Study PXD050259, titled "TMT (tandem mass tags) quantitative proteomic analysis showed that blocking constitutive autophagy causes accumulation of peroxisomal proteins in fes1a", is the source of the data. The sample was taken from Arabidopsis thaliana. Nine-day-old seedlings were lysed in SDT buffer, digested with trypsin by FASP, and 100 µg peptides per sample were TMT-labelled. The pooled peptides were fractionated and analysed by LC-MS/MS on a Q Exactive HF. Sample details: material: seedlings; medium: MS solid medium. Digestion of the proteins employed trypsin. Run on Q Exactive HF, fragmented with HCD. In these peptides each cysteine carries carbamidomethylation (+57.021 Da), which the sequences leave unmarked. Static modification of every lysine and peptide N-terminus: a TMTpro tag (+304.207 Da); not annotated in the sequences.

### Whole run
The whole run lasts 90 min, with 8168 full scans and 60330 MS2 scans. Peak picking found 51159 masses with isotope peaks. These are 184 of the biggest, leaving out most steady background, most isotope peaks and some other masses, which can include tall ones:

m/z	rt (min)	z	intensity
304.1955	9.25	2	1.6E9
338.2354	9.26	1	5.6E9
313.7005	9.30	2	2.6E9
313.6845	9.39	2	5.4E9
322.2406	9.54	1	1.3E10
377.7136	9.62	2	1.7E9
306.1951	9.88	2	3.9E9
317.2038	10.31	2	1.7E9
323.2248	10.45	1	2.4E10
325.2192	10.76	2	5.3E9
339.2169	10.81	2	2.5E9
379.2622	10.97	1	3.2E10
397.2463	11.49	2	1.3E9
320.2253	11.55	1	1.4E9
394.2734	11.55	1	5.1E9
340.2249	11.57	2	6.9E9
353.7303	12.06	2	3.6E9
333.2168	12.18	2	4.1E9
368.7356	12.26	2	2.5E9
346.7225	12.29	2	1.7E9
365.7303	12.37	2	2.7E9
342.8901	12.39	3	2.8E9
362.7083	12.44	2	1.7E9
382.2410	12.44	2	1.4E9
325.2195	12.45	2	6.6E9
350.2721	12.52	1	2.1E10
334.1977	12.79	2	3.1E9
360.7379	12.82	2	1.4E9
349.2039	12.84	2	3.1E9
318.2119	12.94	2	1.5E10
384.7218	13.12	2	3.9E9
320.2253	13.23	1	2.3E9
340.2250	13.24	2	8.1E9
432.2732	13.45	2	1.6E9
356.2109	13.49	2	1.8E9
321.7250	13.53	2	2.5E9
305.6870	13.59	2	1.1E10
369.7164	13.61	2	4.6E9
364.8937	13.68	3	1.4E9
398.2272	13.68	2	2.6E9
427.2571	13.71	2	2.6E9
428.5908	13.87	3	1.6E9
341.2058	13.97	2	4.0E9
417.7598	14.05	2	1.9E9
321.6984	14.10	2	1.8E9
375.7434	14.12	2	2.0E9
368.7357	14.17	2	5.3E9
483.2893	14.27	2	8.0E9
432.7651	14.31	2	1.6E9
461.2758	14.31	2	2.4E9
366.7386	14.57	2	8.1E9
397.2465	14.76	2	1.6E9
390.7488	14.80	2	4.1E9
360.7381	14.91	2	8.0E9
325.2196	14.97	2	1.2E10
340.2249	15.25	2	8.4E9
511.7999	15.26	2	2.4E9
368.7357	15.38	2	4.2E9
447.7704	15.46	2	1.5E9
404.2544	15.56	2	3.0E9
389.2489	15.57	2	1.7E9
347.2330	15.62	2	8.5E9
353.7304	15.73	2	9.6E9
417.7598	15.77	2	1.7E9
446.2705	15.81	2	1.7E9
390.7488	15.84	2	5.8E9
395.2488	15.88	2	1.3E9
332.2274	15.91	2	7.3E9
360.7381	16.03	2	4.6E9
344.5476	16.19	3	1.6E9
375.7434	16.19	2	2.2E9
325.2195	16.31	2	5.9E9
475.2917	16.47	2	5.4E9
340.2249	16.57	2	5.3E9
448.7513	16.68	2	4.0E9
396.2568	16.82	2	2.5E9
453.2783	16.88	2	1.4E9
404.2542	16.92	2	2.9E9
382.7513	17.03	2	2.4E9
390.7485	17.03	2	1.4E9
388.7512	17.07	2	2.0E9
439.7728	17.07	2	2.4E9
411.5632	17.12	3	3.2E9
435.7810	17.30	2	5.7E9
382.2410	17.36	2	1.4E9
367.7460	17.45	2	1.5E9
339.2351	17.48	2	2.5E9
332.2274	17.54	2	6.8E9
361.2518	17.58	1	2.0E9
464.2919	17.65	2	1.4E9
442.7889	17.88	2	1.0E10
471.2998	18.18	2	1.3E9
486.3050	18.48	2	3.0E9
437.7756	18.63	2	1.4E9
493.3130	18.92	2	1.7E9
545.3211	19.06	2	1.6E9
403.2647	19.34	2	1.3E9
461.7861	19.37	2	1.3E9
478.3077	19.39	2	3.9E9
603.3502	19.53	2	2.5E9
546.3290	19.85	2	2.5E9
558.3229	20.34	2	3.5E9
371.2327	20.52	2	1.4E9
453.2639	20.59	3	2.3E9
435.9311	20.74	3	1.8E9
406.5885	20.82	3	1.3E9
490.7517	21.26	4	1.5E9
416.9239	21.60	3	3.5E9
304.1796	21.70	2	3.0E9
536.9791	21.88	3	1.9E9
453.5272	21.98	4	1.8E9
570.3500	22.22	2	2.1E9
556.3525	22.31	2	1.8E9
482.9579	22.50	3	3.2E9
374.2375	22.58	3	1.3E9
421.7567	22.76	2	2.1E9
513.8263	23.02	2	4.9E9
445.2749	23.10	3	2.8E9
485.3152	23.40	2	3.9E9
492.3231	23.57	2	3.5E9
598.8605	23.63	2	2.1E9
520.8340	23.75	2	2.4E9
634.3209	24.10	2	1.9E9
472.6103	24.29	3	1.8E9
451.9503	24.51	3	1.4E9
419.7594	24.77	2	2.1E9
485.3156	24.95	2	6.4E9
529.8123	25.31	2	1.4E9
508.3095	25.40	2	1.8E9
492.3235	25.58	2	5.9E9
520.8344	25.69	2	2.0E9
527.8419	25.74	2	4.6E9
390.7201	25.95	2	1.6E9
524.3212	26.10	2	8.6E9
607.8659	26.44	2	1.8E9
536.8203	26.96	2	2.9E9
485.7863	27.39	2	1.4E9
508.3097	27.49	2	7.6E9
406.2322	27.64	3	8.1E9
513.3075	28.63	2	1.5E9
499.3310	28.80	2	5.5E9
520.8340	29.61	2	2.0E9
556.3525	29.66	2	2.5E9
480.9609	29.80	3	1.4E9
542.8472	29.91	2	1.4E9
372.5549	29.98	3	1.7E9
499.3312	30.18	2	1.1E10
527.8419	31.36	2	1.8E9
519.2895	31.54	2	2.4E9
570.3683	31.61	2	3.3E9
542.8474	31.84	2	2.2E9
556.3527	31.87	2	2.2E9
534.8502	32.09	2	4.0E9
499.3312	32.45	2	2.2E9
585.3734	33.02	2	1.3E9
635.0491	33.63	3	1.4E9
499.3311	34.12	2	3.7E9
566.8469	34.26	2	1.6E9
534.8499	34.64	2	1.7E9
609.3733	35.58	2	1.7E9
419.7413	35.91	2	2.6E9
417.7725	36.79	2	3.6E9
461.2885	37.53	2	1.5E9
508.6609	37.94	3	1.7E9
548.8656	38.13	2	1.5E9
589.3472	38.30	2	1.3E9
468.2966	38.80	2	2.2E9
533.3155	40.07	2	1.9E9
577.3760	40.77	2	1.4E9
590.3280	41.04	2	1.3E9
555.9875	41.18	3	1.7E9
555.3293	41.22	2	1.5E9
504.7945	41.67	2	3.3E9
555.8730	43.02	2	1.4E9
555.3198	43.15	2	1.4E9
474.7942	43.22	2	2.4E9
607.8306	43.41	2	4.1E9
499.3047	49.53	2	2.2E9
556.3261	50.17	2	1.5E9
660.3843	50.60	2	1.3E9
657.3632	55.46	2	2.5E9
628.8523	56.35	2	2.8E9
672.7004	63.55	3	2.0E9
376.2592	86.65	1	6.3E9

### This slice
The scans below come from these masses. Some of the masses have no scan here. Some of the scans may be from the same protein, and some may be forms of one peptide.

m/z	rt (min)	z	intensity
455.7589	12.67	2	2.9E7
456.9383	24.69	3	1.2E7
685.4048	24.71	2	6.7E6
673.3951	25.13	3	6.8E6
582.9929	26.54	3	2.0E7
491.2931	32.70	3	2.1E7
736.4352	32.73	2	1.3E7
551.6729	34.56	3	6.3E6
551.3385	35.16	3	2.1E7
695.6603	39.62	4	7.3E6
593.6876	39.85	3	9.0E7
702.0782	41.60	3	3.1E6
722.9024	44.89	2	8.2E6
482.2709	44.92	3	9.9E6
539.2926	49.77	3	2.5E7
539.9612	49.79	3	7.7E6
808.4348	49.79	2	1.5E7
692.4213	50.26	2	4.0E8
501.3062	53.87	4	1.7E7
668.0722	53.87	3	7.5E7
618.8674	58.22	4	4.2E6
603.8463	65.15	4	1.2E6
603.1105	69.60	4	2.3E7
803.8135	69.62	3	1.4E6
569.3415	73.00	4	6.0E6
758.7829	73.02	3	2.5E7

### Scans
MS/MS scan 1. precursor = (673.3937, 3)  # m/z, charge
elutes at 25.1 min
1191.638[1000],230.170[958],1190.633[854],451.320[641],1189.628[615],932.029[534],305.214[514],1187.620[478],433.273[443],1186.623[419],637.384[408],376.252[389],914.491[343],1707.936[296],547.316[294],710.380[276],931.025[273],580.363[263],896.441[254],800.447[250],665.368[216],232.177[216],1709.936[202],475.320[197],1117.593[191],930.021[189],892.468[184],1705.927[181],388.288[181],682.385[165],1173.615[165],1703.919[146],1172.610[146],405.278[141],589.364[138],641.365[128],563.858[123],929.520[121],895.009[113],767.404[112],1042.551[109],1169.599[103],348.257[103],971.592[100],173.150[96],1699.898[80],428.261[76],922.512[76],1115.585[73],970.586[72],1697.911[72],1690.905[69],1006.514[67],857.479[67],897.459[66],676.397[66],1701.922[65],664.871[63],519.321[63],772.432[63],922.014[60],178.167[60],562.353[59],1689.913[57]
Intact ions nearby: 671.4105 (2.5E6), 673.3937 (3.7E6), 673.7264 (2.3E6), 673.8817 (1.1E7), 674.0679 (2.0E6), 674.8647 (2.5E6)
Peak labels:
ion	m/z
intact tag	305.214
a1	348.257
b1	376.252
y1	451.320
b2	475.320
y2-H2O	562.353
y4++	563.858
y2	580.363
b3	589.364
b4	676.397
y8++	772.432
b6	892.468
b7	1006.514
Top hit: AVNSTDNKEK
Confidence: secure, 99%
Could also be: none

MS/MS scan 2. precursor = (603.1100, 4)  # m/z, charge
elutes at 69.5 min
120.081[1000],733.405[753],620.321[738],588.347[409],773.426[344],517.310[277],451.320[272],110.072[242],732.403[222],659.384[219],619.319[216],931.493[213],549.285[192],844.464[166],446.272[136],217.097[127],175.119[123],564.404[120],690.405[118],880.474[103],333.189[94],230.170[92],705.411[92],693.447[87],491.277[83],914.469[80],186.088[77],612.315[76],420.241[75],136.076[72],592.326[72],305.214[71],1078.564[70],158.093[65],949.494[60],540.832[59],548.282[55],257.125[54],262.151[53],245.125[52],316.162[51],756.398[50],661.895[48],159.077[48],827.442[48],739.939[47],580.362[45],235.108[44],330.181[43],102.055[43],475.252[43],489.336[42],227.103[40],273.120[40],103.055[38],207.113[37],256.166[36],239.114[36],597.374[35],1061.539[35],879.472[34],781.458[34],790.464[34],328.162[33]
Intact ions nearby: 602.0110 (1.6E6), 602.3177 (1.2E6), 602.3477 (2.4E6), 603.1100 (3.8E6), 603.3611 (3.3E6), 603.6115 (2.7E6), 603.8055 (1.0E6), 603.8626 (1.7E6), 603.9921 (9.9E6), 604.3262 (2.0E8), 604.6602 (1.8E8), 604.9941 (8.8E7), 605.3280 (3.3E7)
Peak labels:
ion	m/z
imm(E)	102.055
imm(H)	110.072
intact tag	305.214
y1	451.320
b4++	540.832
y2	564.404
b5++	597.374
b6++	661.895
b7++	690.405
y3	693.447
b8++	739.939
b9-H2O++	781.458
b9++	790.464
Top hit: VKDELEGVTHELK
Confidence: probable, 90%
Could also be: none

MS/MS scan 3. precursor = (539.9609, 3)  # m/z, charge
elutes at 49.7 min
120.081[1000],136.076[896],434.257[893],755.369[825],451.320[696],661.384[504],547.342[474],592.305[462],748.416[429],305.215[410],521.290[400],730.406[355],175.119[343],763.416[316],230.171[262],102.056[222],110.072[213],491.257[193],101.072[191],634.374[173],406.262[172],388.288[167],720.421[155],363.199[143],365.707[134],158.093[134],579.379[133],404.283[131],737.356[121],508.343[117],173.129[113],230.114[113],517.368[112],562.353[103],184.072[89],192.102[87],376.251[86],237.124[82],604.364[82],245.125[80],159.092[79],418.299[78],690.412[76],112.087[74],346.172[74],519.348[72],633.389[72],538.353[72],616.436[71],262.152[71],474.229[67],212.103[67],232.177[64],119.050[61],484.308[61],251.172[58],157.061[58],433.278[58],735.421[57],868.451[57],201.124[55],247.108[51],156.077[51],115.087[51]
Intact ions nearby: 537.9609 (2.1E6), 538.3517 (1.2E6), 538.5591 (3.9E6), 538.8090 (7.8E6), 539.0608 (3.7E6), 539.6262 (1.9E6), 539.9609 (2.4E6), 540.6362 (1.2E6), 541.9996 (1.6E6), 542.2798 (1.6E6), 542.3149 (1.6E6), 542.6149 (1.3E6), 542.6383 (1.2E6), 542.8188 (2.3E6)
Peak labels:
ion	m/z
imm(Q)	101.072
imm(E)	102.056
imm(R-NH3)	112.087
imm(Y)	136.076
y1-NH3	158.093
SI-CO internal	173.129
y1	175.119
SI internal	201.124
TQ-H2O internal	212.103
TQ internal	230.114
y4-H2O++	237.124
y2-NH3	245.125
y2	262.152
intact tag	305.215
y3-NH3	346.172
y3	363.199
a1	406.262
b1	434.257
y4-NH3	474.229
y4	491.257
a2	519.348
b2	547.342
y5	592.305
a3	633.389
b3	661.384
a4	720.421
b4-H2O	730.406
y6-H2O	737.356
b4	748.416
y6	755.369
y7	868.451
Top hit: ELNSIYTQTSR with an M+2 precursor
Confidence: secure, 99%
Could also be: none

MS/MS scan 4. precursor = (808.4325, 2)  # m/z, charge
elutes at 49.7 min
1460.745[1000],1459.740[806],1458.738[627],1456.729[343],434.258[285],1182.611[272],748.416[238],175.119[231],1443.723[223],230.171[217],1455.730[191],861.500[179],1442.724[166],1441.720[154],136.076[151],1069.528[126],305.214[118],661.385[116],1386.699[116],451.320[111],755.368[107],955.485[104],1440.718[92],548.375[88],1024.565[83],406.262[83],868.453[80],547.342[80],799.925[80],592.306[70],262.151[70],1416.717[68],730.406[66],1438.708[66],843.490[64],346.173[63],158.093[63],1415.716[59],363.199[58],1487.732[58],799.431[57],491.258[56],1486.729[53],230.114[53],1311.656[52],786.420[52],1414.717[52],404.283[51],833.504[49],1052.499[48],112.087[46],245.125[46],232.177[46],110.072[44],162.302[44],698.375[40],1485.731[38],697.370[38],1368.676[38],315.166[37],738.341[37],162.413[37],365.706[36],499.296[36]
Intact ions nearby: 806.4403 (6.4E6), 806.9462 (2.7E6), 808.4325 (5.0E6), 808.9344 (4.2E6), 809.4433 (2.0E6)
Peak labels:
ion	m/z
imm(R-NH3)	112.087
imm(Y)	136.076
y1-NH3	158.093
y1	175.119
y2-NH3	245.125
y2	262.151
intact tag	305.214
LNS internal	315.166
y3-NH3	346.173
y3	363.199
a1	406.262
b1	434.258
y4	491.258
b2	547.342
y5	592.306
b3	661.385
b4-H2O	730.406
y6-NH3	738.341
b4	748.416
y6	755.368
precursor-H2O++	799.431
precursor-NH3++	799.925
a5	833.504
b5-H2O	843.490
b5	861.500
y7	868.453
y8	955.485
b6	1024.565
y9-NH3	1052.499
y9	1069.528
y10	1182.611
Top hit: ELNSIYTQTSR
Confidence: secure, 99%
Could also be: none

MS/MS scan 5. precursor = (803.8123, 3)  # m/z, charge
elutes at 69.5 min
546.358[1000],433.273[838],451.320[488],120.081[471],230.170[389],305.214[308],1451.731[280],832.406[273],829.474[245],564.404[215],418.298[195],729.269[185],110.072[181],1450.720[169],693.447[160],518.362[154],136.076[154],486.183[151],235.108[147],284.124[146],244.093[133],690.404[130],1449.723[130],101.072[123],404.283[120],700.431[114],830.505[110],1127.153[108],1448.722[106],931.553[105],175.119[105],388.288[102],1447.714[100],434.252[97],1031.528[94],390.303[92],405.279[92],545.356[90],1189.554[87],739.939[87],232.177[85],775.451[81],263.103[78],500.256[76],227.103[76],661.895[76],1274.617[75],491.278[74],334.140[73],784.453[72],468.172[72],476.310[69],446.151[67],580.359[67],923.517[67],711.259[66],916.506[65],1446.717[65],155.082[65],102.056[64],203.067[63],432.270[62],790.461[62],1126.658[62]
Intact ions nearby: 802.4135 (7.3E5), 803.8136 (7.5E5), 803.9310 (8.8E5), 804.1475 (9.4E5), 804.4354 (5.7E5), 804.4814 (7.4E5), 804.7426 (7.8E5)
The same neutral mass as scan 2, in a different charge state and at about the same time. Recurring here: that scan's b6++, b7++, b8++, b9++, y1, y2 and y3.
Peak labels:
ion	m/z
imm(E)	102.056
imm(H)	110.072
intact tag	305.214
b1	404.283
y1	451.320
b3++	476.310
y2	564.404
b6++	661.895
b7++	690.404
y3	693.447
b8++	739.939
b9++	790.461
y4	830.505
b11++	923.517
y5	931.553
Top hit: VKDELEGVTHELK
Confidence: secure, 99%
Could also be: none

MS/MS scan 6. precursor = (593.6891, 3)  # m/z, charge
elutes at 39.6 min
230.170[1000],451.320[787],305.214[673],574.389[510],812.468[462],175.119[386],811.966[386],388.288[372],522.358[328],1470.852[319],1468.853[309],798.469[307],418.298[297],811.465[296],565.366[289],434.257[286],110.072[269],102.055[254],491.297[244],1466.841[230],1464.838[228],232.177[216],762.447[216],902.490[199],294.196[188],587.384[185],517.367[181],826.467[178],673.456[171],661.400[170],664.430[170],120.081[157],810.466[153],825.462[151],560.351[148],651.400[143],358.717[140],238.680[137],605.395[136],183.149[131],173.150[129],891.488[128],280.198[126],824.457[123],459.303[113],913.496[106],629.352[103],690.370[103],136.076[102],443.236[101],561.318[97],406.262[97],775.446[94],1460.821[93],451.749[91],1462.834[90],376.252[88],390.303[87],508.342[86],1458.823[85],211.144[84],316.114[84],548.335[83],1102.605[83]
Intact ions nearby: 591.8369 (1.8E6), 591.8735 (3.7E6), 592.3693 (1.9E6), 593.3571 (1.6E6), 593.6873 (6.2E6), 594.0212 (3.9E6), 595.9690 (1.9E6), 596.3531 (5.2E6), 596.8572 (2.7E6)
Peak labels:
ion	m/z
imm(E)	102.055
imm(F)	120.081
intact tag	305.214
a1	406.262
b1	434.257
y1	451.320
b3++	491.297
y2	522.358
b5++	629.352
y3	651.400
y4	798.469
y5	913.496
Top hit: EKDFEAK
Confidence: secure, 99%
Could also be: none

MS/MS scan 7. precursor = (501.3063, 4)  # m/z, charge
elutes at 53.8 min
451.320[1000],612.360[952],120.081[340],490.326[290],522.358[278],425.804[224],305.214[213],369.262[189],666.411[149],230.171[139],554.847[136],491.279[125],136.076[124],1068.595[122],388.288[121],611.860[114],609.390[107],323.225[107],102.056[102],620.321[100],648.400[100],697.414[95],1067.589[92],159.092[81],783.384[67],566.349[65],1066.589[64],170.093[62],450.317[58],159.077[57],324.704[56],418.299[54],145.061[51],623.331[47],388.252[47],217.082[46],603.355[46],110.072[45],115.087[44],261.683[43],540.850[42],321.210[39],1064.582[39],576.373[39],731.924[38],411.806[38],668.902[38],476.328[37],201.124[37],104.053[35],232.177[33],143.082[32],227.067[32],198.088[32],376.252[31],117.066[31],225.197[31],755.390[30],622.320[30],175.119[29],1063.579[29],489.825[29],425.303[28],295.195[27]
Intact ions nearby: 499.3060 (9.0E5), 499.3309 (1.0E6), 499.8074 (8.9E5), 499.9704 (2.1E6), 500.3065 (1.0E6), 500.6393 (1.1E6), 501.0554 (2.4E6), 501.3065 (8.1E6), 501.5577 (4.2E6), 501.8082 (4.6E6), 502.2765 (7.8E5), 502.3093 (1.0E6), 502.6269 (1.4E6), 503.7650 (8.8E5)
Peak labels:
ion	m/z
imm(E)	102.056
GS-CO internal	117.066
GS internal	145.061
SA internal	159.077
y2++	261.683
intact tag	305.214
y4-H2O++	324.704
b1++	369.262
b2++	425.804
y1	451.320
b3++	490.326
y2	522.358
b4++	554.847
b5-H2O++	603.355
y3	609.390
b5++	612.360
y4-H2O	648.400
y4	666.411
b6++	668.902
b7++	697.414
b8-H2O++	731.924
Top hit: KLEEDLGSAK
Confidence: secure, 99%
Could also be: none

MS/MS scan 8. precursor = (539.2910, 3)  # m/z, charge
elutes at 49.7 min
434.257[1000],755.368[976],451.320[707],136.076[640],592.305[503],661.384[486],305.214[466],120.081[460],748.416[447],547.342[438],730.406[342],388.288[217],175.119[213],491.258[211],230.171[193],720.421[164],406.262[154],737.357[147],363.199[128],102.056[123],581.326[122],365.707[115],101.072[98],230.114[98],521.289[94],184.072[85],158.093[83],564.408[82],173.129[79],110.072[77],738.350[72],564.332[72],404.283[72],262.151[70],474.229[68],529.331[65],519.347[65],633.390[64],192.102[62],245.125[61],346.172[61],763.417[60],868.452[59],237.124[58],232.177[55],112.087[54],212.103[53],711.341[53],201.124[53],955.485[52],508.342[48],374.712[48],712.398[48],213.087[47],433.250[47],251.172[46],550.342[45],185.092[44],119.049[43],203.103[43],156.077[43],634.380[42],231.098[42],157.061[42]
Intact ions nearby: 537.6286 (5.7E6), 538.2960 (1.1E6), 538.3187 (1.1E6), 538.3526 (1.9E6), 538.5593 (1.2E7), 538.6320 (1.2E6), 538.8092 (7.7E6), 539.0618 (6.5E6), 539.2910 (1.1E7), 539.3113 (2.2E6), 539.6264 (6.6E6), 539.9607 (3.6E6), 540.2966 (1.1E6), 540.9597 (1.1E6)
Same neutral mass as scan 4, at another charge and at about the same time. Recurring here: scan 4's y1, y2, y3, y4, y5, y6, y7 and y8.
Peak labels:
ion	m/z
imm(Q)	101.072
imm(E)	102.056
imm(R-NH3)	112.087
imm(Y)	136.076
y1-NH3	158.093
SI-CO internal	173.129
y1	175.119
SI internal	201.124
TQ-H2O internal	212.103
TQ internal	230.114
y4-H2O++	237.124
y2-NH3	245.125
y2	262.151
intact tag	305.214
y3-NH3	346.172
y3	363.199
a1	406.262
b1	434.257
y4-NH3	474.229
y4	491.258
a2	519.347
b2-H2O	529.331
b2	547.342
y5	592.305
a3	633.390
b3	661.384
a4	720.421
b4-H2O	730.406
y6-H2O	737.357
b4	748.416
y6	755.368
y7	868.452
y8	955.485
Top hit: ELNSIYTQTSR
Confidence: secure, 99%
Could also be: none

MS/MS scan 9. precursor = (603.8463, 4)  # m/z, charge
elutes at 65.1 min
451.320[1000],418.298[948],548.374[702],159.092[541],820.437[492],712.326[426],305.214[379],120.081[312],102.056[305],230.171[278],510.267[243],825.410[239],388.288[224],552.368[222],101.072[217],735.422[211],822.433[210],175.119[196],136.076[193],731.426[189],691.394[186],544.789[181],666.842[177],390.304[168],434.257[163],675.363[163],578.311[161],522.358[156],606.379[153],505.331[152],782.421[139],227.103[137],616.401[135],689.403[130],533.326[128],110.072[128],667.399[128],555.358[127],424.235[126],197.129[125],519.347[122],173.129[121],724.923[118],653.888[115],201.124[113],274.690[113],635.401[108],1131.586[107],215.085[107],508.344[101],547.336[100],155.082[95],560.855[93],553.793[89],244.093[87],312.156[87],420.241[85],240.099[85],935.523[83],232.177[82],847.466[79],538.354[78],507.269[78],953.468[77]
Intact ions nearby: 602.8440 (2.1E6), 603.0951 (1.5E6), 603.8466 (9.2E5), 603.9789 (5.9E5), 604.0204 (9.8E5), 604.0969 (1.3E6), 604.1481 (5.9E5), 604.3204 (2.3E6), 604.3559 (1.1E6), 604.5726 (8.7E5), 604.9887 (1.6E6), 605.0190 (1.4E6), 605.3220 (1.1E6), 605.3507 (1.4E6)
Peak labels:
ion	m/z
imm(Q)	101.072
imm(E)	102.056
intact tag	305.214
a1	390.304
b1	418.298
y1	451.320
b2	519.347
y7++	560.855
b3	606.379
y9++	653.888
y10++	689.403
y11++	724.923
b4	735.422
Top hit: LTSETQAAADAELISRK
Confidence: secure, 99%
Could also be: none

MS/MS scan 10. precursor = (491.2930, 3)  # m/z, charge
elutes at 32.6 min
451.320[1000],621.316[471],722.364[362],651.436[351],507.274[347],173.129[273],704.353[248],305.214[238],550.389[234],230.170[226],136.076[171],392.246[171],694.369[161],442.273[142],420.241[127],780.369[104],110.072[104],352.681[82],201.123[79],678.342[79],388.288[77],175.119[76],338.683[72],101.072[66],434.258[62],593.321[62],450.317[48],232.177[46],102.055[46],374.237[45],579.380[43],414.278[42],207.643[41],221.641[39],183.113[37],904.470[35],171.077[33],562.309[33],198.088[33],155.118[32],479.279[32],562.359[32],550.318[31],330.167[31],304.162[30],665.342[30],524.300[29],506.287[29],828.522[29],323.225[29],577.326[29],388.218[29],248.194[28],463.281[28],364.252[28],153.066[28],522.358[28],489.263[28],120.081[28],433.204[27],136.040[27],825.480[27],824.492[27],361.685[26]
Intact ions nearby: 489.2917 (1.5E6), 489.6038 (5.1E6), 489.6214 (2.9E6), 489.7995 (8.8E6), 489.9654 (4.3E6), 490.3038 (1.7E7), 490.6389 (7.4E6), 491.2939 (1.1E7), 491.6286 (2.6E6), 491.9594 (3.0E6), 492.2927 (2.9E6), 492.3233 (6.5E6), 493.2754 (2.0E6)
Peak labels:
ion	m/z
TV-CO internal	173.129
TV-H2O internal	183.113
TV internal	201.123
intact tag	305.214
a1	364.252
b1	392.246
y1	451.320
a2	479.279
b2-H2O	489.263
b2	507.274
y2	550.389
a3	593.321
b3	621.316
y3	651.436
a4	694.369
b4-H2O	704.353
b4	722.364
b6-H2O	904.470
Top hit: SDNTVTVK
Confidence: secure, 99%
Could also be: none

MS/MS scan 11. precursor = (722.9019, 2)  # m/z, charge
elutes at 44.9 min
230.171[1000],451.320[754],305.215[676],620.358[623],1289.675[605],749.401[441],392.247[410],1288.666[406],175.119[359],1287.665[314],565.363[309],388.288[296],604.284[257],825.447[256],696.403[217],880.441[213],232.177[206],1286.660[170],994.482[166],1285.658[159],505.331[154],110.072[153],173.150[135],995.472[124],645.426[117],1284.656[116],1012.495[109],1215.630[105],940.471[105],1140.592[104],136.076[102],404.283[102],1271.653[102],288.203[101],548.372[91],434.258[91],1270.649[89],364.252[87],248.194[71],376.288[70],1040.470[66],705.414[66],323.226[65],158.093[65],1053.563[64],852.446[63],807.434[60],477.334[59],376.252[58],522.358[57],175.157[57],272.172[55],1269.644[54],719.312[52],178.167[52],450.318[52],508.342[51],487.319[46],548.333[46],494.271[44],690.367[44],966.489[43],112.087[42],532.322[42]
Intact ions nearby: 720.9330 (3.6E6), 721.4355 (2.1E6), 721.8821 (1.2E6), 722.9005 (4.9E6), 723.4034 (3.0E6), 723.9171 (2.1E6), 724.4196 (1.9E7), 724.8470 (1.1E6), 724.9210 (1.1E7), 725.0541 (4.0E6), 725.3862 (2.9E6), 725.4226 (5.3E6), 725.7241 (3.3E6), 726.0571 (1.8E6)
Peak labels:
ion	m/z
intact tag	305.215
a1	364.252
b1	392.247
y1	451.320
a2	477.334
b2-H2O	487.319
b2	505.331
y2-NH3	548.333
y2	565.363
b3	620.358
y3	696.403
b4	749.401
y4-H2O	807.434
y4	825.447
a5	852.446
b5	880.441
y5	940.471
a6	966.489
b6	994.482
y6	1053.563
Top hit: SLDEMNK
Confidence: secure, 99%
Could also be: none

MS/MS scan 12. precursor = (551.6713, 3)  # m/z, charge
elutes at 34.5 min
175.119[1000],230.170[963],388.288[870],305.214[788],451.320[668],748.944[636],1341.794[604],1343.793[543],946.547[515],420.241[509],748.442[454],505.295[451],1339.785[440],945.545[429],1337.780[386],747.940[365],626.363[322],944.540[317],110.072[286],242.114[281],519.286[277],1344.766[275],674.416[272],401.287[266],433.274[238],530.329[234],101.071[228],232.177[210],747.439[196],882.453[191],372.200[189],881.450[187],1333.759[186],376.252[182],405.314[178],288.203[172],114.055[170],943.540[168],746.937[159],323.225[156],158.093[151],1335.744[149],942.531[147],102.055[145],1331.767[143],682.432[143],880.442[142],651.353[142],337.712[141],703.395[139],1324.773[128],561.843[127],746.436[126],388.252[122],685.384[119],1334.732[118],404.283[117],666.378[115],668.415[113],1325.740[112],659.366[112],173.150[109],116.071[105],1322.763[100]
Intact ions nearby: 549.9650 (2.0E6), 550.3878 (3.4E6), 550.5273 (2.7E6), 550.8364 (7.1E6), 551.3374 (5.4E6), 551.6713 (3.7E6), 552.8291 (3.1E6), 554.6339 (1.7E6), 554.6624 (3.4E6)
Peak labels:
ion	m/z
imm(Q)	101.071
imm(E)	102.055
y1-NH3	158.093
y1	175.119
y2	288.203
intact tag	305.214
y3	401.287
b1	433.274
y4	530.329
b4++	561.843
b5++	626.363
y5	659.366
Top hit: QQKEELIR with an M+1 precursor
Confidence: probable, 90%
Could also be: none

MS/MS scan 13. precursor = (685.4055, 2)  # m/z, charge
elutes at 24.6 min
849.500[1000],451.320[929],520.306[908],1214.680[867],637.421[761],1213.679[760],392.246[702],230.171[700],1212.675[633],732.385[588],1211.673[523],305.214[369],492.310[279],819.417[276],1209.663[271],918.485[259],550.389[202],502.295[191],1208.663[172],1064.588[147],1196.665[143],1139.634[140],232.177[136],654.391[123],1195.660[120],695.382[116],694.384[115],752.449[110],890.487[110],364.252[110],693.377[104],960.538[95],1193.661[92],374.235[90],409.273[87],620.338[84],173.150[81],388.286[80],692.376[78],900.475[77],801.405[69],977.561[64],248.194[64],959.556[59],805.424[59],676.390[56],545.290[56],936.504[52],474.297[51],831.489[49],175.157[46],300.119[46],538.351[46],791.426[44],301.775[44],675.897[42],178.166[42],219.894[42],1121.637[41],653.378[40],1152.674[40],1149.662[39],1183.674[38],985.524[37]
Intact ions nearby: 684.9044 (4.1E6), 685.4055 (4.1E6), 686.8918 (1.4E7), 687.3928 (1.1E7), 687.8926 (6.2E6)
Peak labels:
ion	m/z
PDS internal	300.119
intact tag	305.214
a1	364.252
b1	392.246
y1	451.320
a2	492.310
b2-H2O	502.295
b2	520.306
y2	550.389
y3	637.421
precursor-H2O++	675.897
precursor-NH3++	676.390
b4	732.385
y4	752.449
a5	791.426
b5-H2O	801.405
b5	819.417
y5-H2O	831.489
y5	849.500
a6	890.487
b6-H2O	900.475
b6	918.485
y6-H2O	959.556
y6-NH3	960.538
y6	977.561
Top hit: SQPDSVK with an M+1 precursor
Confidence: secure, 99%
Could also be: none

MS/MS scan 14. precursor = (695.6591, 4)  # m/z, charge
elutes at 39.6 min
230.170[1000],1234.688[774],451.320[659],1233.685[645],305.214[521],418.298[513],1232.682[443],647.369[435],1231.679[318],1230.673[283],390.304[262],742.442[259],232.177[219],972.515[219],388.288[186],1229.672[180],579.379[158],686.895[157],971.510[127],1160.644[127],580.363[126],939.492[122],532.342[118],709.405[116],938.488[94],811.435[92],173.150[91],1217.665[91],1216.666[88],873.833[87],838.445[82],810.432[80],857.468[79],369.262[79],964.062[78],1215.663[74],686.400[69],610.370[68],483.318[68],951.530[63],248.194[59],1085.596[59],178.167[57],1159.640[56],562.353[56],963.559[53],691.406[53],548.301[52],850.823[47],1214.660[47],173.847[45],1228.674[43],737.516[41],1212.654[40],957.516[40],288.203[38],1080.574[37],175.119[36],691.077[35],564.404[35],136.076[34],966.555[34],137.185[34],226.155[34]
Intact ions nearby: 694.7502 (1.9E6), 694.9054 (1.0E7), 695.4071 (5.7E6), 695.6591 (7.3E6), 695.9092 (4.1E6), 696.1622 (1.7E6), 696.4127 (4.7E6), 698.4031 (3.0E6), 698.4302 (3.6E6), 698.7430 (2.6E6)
Peak labels:
ion	m/z
intact tag	305.214
b1++	369.262
y1	451.320
b3++	483.318
y2-H2O	562.353
y2	580.363
b8+++	610.370
b10+++	691.077
precursor-NH3++++	691.406
y3	709.405
b1	737.516
y4	838.445
y5	951.530
y6	1080.574
Top hit: KVETSNKELEEEK
Confidence: secure, 99%
Could also be: none

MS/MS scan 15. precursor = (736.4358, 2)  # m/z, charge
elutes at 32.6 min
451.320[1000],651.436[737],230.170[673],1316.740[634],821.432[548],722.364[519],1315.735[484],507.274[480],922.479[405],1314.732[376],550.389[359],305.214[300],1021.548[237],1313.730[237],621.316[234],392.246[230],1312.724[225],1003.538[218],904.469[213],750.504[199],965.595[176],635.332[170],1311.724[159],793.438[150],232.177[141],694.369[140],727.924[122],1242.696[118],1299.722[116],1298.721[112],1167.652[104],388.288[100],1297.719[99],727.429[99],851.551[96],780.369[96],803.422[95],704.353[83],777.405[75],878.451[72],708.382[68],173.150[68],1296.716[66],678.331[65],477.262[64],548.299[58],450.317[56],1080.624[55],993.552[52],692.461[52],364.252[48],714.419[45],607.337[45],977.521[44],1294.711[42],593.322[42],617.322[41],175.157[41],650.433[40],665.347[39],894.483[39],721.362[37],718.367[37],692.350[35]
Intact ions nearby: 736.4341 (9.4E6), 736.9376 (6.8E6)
The same neutral mass as scan 10, at another charge and at about the same time. Shared peaks include that scan's b1, b2, b3, b4, y1, y2 and y3.
Peak labels:
ion	m/z
intact tag	305.214
a1	364.252
b1	392.246
y1	451.320
b2	507.274
y2	550.389
a3	593.322
b3	621.316
y3	651.436
a4	694.369
b4-H2O	704.353
b4	722.364
precursor-H2O++	727.429
precursor-NH3++	727.924
y4	750.504
a5	793.438
b5-H2O	803.422
b5	821.432
y5	851.551
a6	894.483
b6-H2O	904.469
b6	922.479
y6	965.595
a7	993.552
b7-H2O	1003.538
b7	1021.548
y7	1080.624
Top hit: SDNTVTVK
Confidence: secure, 99%
Could also be: none

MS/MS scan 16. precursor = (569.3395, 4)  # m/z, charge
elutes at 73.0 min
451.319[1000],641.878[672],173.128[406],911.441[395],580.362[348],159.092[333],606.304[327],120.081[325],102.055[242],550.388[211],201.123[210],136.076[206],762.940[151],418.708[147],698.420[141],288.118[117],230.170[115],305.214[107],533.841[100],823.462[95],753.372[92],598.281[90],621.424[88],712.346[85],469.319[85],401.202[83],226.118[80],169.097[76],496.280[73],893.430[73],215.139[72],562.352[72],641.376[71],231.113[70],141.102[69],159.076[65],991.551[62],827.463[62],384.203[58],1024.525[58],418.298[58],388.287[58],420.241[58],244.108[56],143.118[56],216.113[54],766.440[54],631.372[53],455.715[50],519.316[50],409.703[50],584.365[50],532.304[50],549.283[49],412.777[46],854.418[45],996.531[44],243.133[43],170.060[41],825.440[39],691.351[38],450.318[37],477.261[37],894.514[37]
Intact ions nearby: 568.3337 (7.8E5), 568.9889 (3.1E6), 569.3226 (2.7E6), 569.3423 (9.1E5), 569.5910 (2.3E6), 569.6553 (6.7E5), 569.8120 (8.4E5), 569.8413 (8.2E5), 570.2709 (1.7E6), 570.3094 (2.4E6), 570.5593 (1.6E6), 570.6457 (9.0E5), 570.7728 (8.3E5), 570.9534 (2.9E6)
Peak labels:
ion	m/z
imm(E)	102.055
intact tag	305.214
b2++	412.777
y1	451.319
b3++	469.319
b4++	533.841
y2	550.388
b5++	584.365
y3	621.424
b6++	641.878
b7++	698.420
b8++	762.940
b9++	827.463
Top hit: KSLETDLEEAVK
Confidence: secure, 99%
Could also be: none

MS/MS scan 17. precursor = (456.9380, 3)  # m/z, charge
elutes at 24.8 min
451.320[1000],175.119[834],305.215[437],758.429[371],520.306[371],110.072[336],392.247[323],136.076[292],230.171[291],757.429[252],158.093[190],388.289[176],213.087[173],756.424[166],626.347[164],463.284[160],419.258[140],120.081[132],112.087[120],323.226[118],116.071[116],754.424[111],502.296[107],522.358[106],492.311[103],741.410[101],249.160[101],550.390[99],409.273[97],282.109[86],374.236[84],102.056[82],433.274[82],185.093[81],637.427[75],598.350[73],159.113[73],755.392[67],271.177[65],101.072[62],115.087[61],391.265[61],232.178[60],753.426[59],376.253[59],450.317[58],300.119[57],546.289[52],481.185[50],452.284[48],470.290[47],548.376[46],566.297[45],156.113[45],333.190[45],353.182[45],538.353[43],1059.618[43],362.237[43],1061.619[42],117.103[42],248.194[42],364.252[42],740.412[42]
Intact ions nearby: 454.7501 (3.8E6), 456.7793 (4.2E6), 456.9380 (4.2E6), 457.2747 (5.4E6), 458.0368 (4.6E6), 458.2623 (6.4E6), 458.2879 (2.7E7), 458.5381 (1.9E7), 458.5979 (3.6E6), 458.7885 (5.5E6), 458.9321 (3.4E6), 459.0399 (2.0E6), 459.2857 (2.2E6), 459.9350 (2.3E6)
Peak labels:
ion	m/z
imm(Q)	101.072
PDS-H2O internal	282.109
PDS internal	300.119
intact tag	305.215
a1	364.252
b1	392.247
y1	451.320
a2	492.311
b2-H2O	502.296
b2	520.306
y2	550.390
y3	637.427
Top hit: SQPDSVK
Confidence: favoured, 70%
Could also be: none

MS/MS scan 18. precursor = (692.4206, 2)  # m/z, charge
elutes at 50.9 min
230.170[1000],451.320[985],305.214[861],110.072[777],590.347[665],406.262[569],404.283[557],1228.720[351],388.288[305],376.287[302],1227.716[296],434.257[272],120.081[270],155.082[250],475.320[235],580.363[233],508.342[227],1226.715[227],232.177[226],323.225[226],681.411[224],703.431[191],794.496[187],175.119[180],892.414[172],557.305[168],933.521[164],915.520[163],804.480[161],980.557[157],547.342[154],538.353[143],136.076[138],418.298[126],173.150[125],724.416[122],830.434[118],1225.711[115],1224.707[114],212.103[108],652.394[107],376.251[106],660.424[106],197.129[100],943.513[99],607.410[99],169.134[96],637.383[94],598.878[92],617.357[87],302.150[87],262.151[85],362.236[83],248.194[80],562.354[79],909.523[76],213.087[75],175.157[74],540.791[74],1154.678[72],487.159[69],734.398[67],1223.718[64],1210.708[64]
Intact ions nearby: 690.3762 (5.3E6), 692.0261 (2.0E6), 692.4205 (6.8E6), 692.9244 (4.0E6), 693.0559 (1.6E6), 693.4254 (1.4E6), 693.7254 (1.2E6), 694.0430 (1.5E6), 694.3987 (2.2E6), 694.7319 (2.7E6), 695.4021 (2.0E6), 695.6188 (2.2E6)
Peak labels:
ion	m/z
intact tag	305.214
a1	376.287
b1	404.283
y1	451.320
b2	475.320
a3	562.354
y2	580.363
b3	590.347
y3	681.411
b4	703.431
y4	794.496
b5	804.480
y5	909.523
b6-H2O	915.520
b6	933.521
y6	980.557
Top hit: VADLTEK
Confidence: probable, 90%
Could also be: none

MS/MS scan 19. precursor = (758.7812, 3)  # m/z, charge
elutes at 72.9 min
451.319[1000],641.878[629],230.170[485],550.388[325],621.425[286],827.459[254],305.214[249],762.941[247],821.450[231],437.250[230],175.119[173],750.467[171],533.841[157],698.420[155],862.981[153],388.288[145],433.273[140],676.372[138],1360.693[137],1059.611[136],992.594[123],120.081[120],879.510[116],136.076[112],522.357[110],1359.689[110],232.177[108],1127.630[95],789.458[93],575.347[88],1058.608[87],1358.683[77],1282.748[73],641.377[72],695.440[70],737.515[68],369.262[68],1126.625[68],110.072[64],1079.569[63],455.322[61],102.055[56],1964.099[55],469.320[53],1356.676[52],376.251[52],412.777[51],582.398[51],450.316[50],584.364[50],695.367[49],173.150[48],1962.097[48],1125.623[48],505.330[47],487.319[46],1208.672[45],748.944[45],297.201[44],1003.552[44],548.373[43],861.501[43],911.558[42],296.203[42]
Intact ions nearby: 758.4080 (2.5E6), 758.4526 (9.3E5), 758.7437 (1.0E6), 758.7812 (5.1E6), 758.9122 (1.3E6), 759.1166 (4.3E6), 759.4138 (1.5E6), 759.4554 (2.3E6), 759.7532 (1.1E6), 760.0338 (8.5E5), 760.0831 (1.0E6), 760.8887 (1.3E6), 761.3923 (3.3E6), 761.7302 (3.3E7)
The same neutral mass as scan 16, in a different charge state and at about the same time. Shared peaks include scan 16's b5++, b6++, b7++, b8++, b9++, y1, y2 and y3.
Peak labels:
ion	m/z
imm(E)	102.055
intact tag	305.214
b1++	369.262
b2++	412.777
y1	451.319
b3++	469.320
b4++	533.841
y2	550.388
b5++	584.364
y3	621.425
b6++	641.878
b7++	698.420
b1	737.515
y4	750.467
b8++	762.941
b9++	827.459
y5-H2O	861.501
b10++	862.981
y5	879.510
y6	992.594
y8	1208.672
b6	1282.748
Top hit: KSLETDLEEAVK
Confidence: secure, 99%
Could also be: none
Likely interfering peptide: QFDGLVDVYR (2+, m/z 758.41): y1 175.119, y3 437.250, b3 695.367, y7 821.450, b7 1079.569

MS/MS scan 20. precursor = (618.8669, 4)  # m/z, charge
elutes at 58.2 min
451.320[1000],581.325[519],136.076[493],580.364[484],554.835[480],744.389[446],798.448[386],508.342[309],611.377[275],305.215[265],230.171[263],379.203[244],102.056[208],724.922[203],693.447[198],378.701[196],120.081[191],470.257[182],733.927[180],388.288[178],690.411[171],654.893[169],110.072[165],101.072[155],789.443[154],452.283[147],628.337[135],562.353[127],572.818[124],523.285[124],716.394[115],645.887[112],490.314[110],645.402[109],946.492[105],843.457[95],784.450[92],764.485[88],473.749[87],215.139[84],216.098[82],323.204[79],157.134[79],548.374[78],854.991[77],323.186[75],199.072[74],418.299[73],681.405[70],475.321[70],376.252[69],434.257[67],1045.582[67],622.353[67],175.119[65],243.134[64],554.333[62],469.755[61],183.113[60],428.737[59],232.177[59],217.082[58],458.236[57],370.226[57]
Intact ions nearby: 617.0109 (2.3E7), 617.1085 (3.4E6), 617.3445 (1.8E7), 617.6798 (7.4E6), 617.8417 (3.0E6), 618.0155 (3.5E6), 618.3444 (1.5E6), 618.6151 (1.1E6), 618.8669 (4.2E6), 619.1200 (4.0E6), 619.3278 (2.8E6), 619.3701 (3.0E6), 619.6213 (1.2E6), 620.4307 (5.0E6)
Peak labels:
ion	m/z
imm(Q)	101.072
imm(E)	102.056
intact tag	305.215
y1	451.320
b3++	490.314
b4++	554.835
y2-H2O	562.353
y2	580.364
b5++	611.377
b6-H2O++	645.887
b6++	654.893
b7-H2O++	681.405
b7++	690.411
y3	693.447
b8-H2O++	724.922
b8++	733.927
y4	764.485
b9-H2O++	789.443
b9++	798.448
b10++	854.991
Top hit: QKNEISASELALEK
Confidence: secure, 99%
Could also be: none

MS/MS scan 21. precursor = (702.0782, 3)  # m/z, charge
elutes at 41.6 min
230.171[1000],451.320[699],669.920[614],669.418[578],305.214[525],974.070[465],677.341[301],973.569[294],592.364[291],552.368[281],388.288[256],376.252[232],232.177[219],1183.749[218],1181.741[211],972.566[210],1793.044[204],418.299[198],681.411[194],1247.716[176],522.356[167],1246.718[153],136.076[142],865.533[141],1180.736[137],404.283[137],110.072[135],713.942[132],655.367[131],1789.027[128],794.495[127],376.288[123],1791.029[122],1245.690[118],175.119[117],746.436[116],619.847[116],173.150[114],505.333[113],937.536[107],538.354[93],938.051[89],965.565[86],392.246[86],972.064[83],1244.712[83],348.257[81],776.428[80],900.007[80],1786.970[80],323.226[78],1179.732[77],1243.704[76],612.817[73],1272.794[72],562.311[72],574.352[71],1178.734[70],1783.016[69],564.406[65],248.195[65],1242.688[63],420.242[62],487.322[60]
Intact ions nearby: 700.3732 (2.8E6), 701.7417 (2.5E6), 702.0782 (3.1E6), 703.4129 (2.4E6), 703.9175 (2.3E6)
Peak labels:
ion	m/z
intact tag	305.214
a1	348.257
b1	376.252
y1	451.320
y2	552.368
b3	562.311
b6++	619.847
b7++	655.367
b4	677.341
y3	681.411
y7++	713.942
b9++	776.428
y4	794.495
y5	865.533
Top hit: AGEDKEALETK with an M+1 precursor
Confidence: secure, 99%
Could also be: none

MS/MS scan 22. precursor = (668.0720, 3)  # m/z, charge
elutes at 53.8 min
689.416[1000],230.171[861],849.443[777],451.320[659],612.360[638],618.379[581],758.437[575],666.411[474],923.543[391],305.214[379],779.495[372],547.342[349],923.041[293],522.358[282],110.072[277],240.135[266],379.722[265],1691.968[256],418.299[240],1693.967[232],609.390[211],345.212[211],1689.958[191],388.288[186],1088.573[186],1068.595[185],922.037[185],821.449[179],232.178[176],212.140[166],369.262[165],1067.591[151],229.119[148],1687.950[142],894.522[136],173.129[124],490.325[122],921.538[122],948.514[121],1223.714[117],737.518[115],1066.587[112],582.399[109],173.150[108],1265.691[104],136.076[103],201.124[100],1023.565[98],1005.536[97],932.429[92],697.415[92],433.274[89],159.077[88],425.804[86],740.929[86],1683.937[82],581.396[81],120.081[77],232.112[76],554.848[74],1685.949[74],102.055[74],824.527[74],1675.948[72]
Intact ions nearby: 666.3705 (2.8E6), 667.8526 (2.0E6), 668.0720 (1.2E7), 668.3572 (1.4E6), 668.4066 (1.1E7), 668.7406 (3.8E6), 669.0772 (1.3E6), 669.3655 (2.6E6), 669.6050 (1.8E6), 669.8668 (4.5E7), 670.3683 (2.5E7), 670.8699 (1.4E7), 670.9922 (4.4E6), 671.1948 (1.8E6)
Same neutral mass as scan 7, in a different charge state and at about the same time. The peaks in common include scan 7's b3++, b4++, b5++, b7++, y1, y2, y3 and y4.
Peak labels:
ion	m/z
imm(E)	102.055
intact tag	305.214
b1++	369.262
b2++	425.804
y1	451.320
b3++	490.325
y2	522.358
b4++	554.848
y3	609.390
b5++	612.360
y4	666.411
b7++	697.415
b1	737.518
b8++	740.929
y5	779.495
y6	894.522
y7	1023.565
b5	1223.714
y9	1265.691
Top hit: KLEEDLGSAK
Confidence: secure, 99%
Could also be: none

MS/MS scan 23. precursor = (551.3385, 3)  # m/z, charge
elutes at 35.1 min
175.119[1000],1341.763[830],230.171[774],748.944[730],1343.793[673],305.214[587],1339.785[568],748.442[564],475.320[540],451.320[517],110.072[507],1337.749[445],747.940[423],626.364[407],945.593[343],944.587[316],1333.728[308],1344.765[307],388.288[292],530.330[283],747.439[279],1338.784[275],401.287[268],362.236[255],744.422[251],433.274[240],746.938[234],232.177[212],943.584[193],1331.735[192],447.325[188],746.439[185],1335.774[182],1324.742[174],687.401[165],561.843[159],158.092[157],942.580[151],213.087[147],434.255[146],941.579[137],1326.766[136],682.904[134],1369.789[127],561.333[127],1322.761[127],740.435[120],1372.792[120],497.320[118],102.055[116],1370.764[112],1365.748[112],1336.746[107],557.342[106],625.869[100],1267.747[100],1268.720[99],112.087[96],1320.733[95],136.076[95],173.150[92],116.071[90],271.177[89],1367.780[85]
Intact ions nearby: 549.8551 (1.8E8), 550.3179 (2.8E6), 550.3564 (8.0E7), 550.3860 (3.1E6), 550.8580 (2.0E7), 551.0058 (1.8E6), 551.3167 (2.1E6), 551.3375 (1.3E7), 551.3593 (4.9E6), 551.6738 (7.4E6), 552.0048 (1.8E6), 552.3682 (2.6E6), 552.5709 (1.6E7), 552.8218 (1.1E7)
Peak labels:
ion	m/z
imm(E)	102.055
imm(R-NH3)	112.087
y1-NH3	158.092
y1	175.119
y2-NH3	271.177
intact tag	305.214
y3	401.287
b1	433.274
b3++	497.320
y4	530.330
b2	561.333
b4++	561.843
b5++	626.364
b6++	682.904
Top hit: QQKEELIR
Confidence: secure, 99%
Could also be: none

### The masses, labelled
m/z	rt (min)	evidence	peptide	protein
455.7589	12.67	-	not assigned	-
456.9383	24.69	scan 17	SQPDSVK (uncertain)	MFP1, if the peptide is right
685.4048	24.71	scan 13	SQPDSVK with an M+1 precursor	MFP1
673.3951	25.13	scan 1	AVNSTDNKEK	MFP1
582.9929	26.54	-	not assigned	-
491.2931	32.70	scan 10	SDNTVTVK	MFP1
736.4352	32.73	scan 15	SDNTVTVK	MFP1
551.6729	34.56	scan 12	QQKEELIR with an M+1 precursor	MFP1
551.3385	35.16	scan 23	QQKEELIR	MFP1
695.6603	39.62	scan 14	KVETSNKELEEEK	MFP1
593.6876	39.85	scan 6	EKDFEAK	MFP1
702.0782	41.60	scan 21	AGEDKEALETK with an M+1 precursor	MFP1
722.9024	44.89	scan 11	SLDEMNK	MFP1
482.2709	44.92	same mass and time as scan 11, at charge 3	SLDEMNK	MFP1
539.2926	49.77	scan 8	ELNSIYTQTSR	MFP1
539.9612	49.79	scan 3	ELNSIYTQTSR with an M+2 precursor	MFP1
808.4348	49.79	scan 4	ELNSIYTQTSR	MFP1
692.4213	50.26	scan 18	VADLTEK	MFP1
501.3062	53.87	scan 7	KLEEDLGSAK	MFP1
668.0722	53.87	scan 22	KLEEDLGSAK	MFP1
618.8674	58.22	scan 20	QKNEISASELALEK	MFP1
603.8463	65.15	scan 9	LTSETQAAADAELISRK	MFP1
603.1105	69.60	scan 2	VKDELEGVTHELK	MFP1
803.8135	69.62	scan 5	VKDELEGVTHELK	MFP1
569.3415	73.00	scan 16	KSLETDLEEAVK	MFP1
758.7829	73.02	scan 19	KSLETDLEEAVK	MFP1

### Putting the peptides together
- Scans 1, 2, 3, 4, 5, 6, 7, 8, 9, 10, 11, 12, 13, 14, 15, 16, 18, 19, 20, 21, 22 and 23: 15 peptides of MAR-binding filament-like protein 1 (MFP1, Q9LW85). These scans cover residues 176-182, 246-256, 301-311, 322-329, 374-390, 415-421, 501-514, 520-532, 551-563, 588-606, 673-682 and 690-714 of its 726 residues. Scan 17 may belong here too.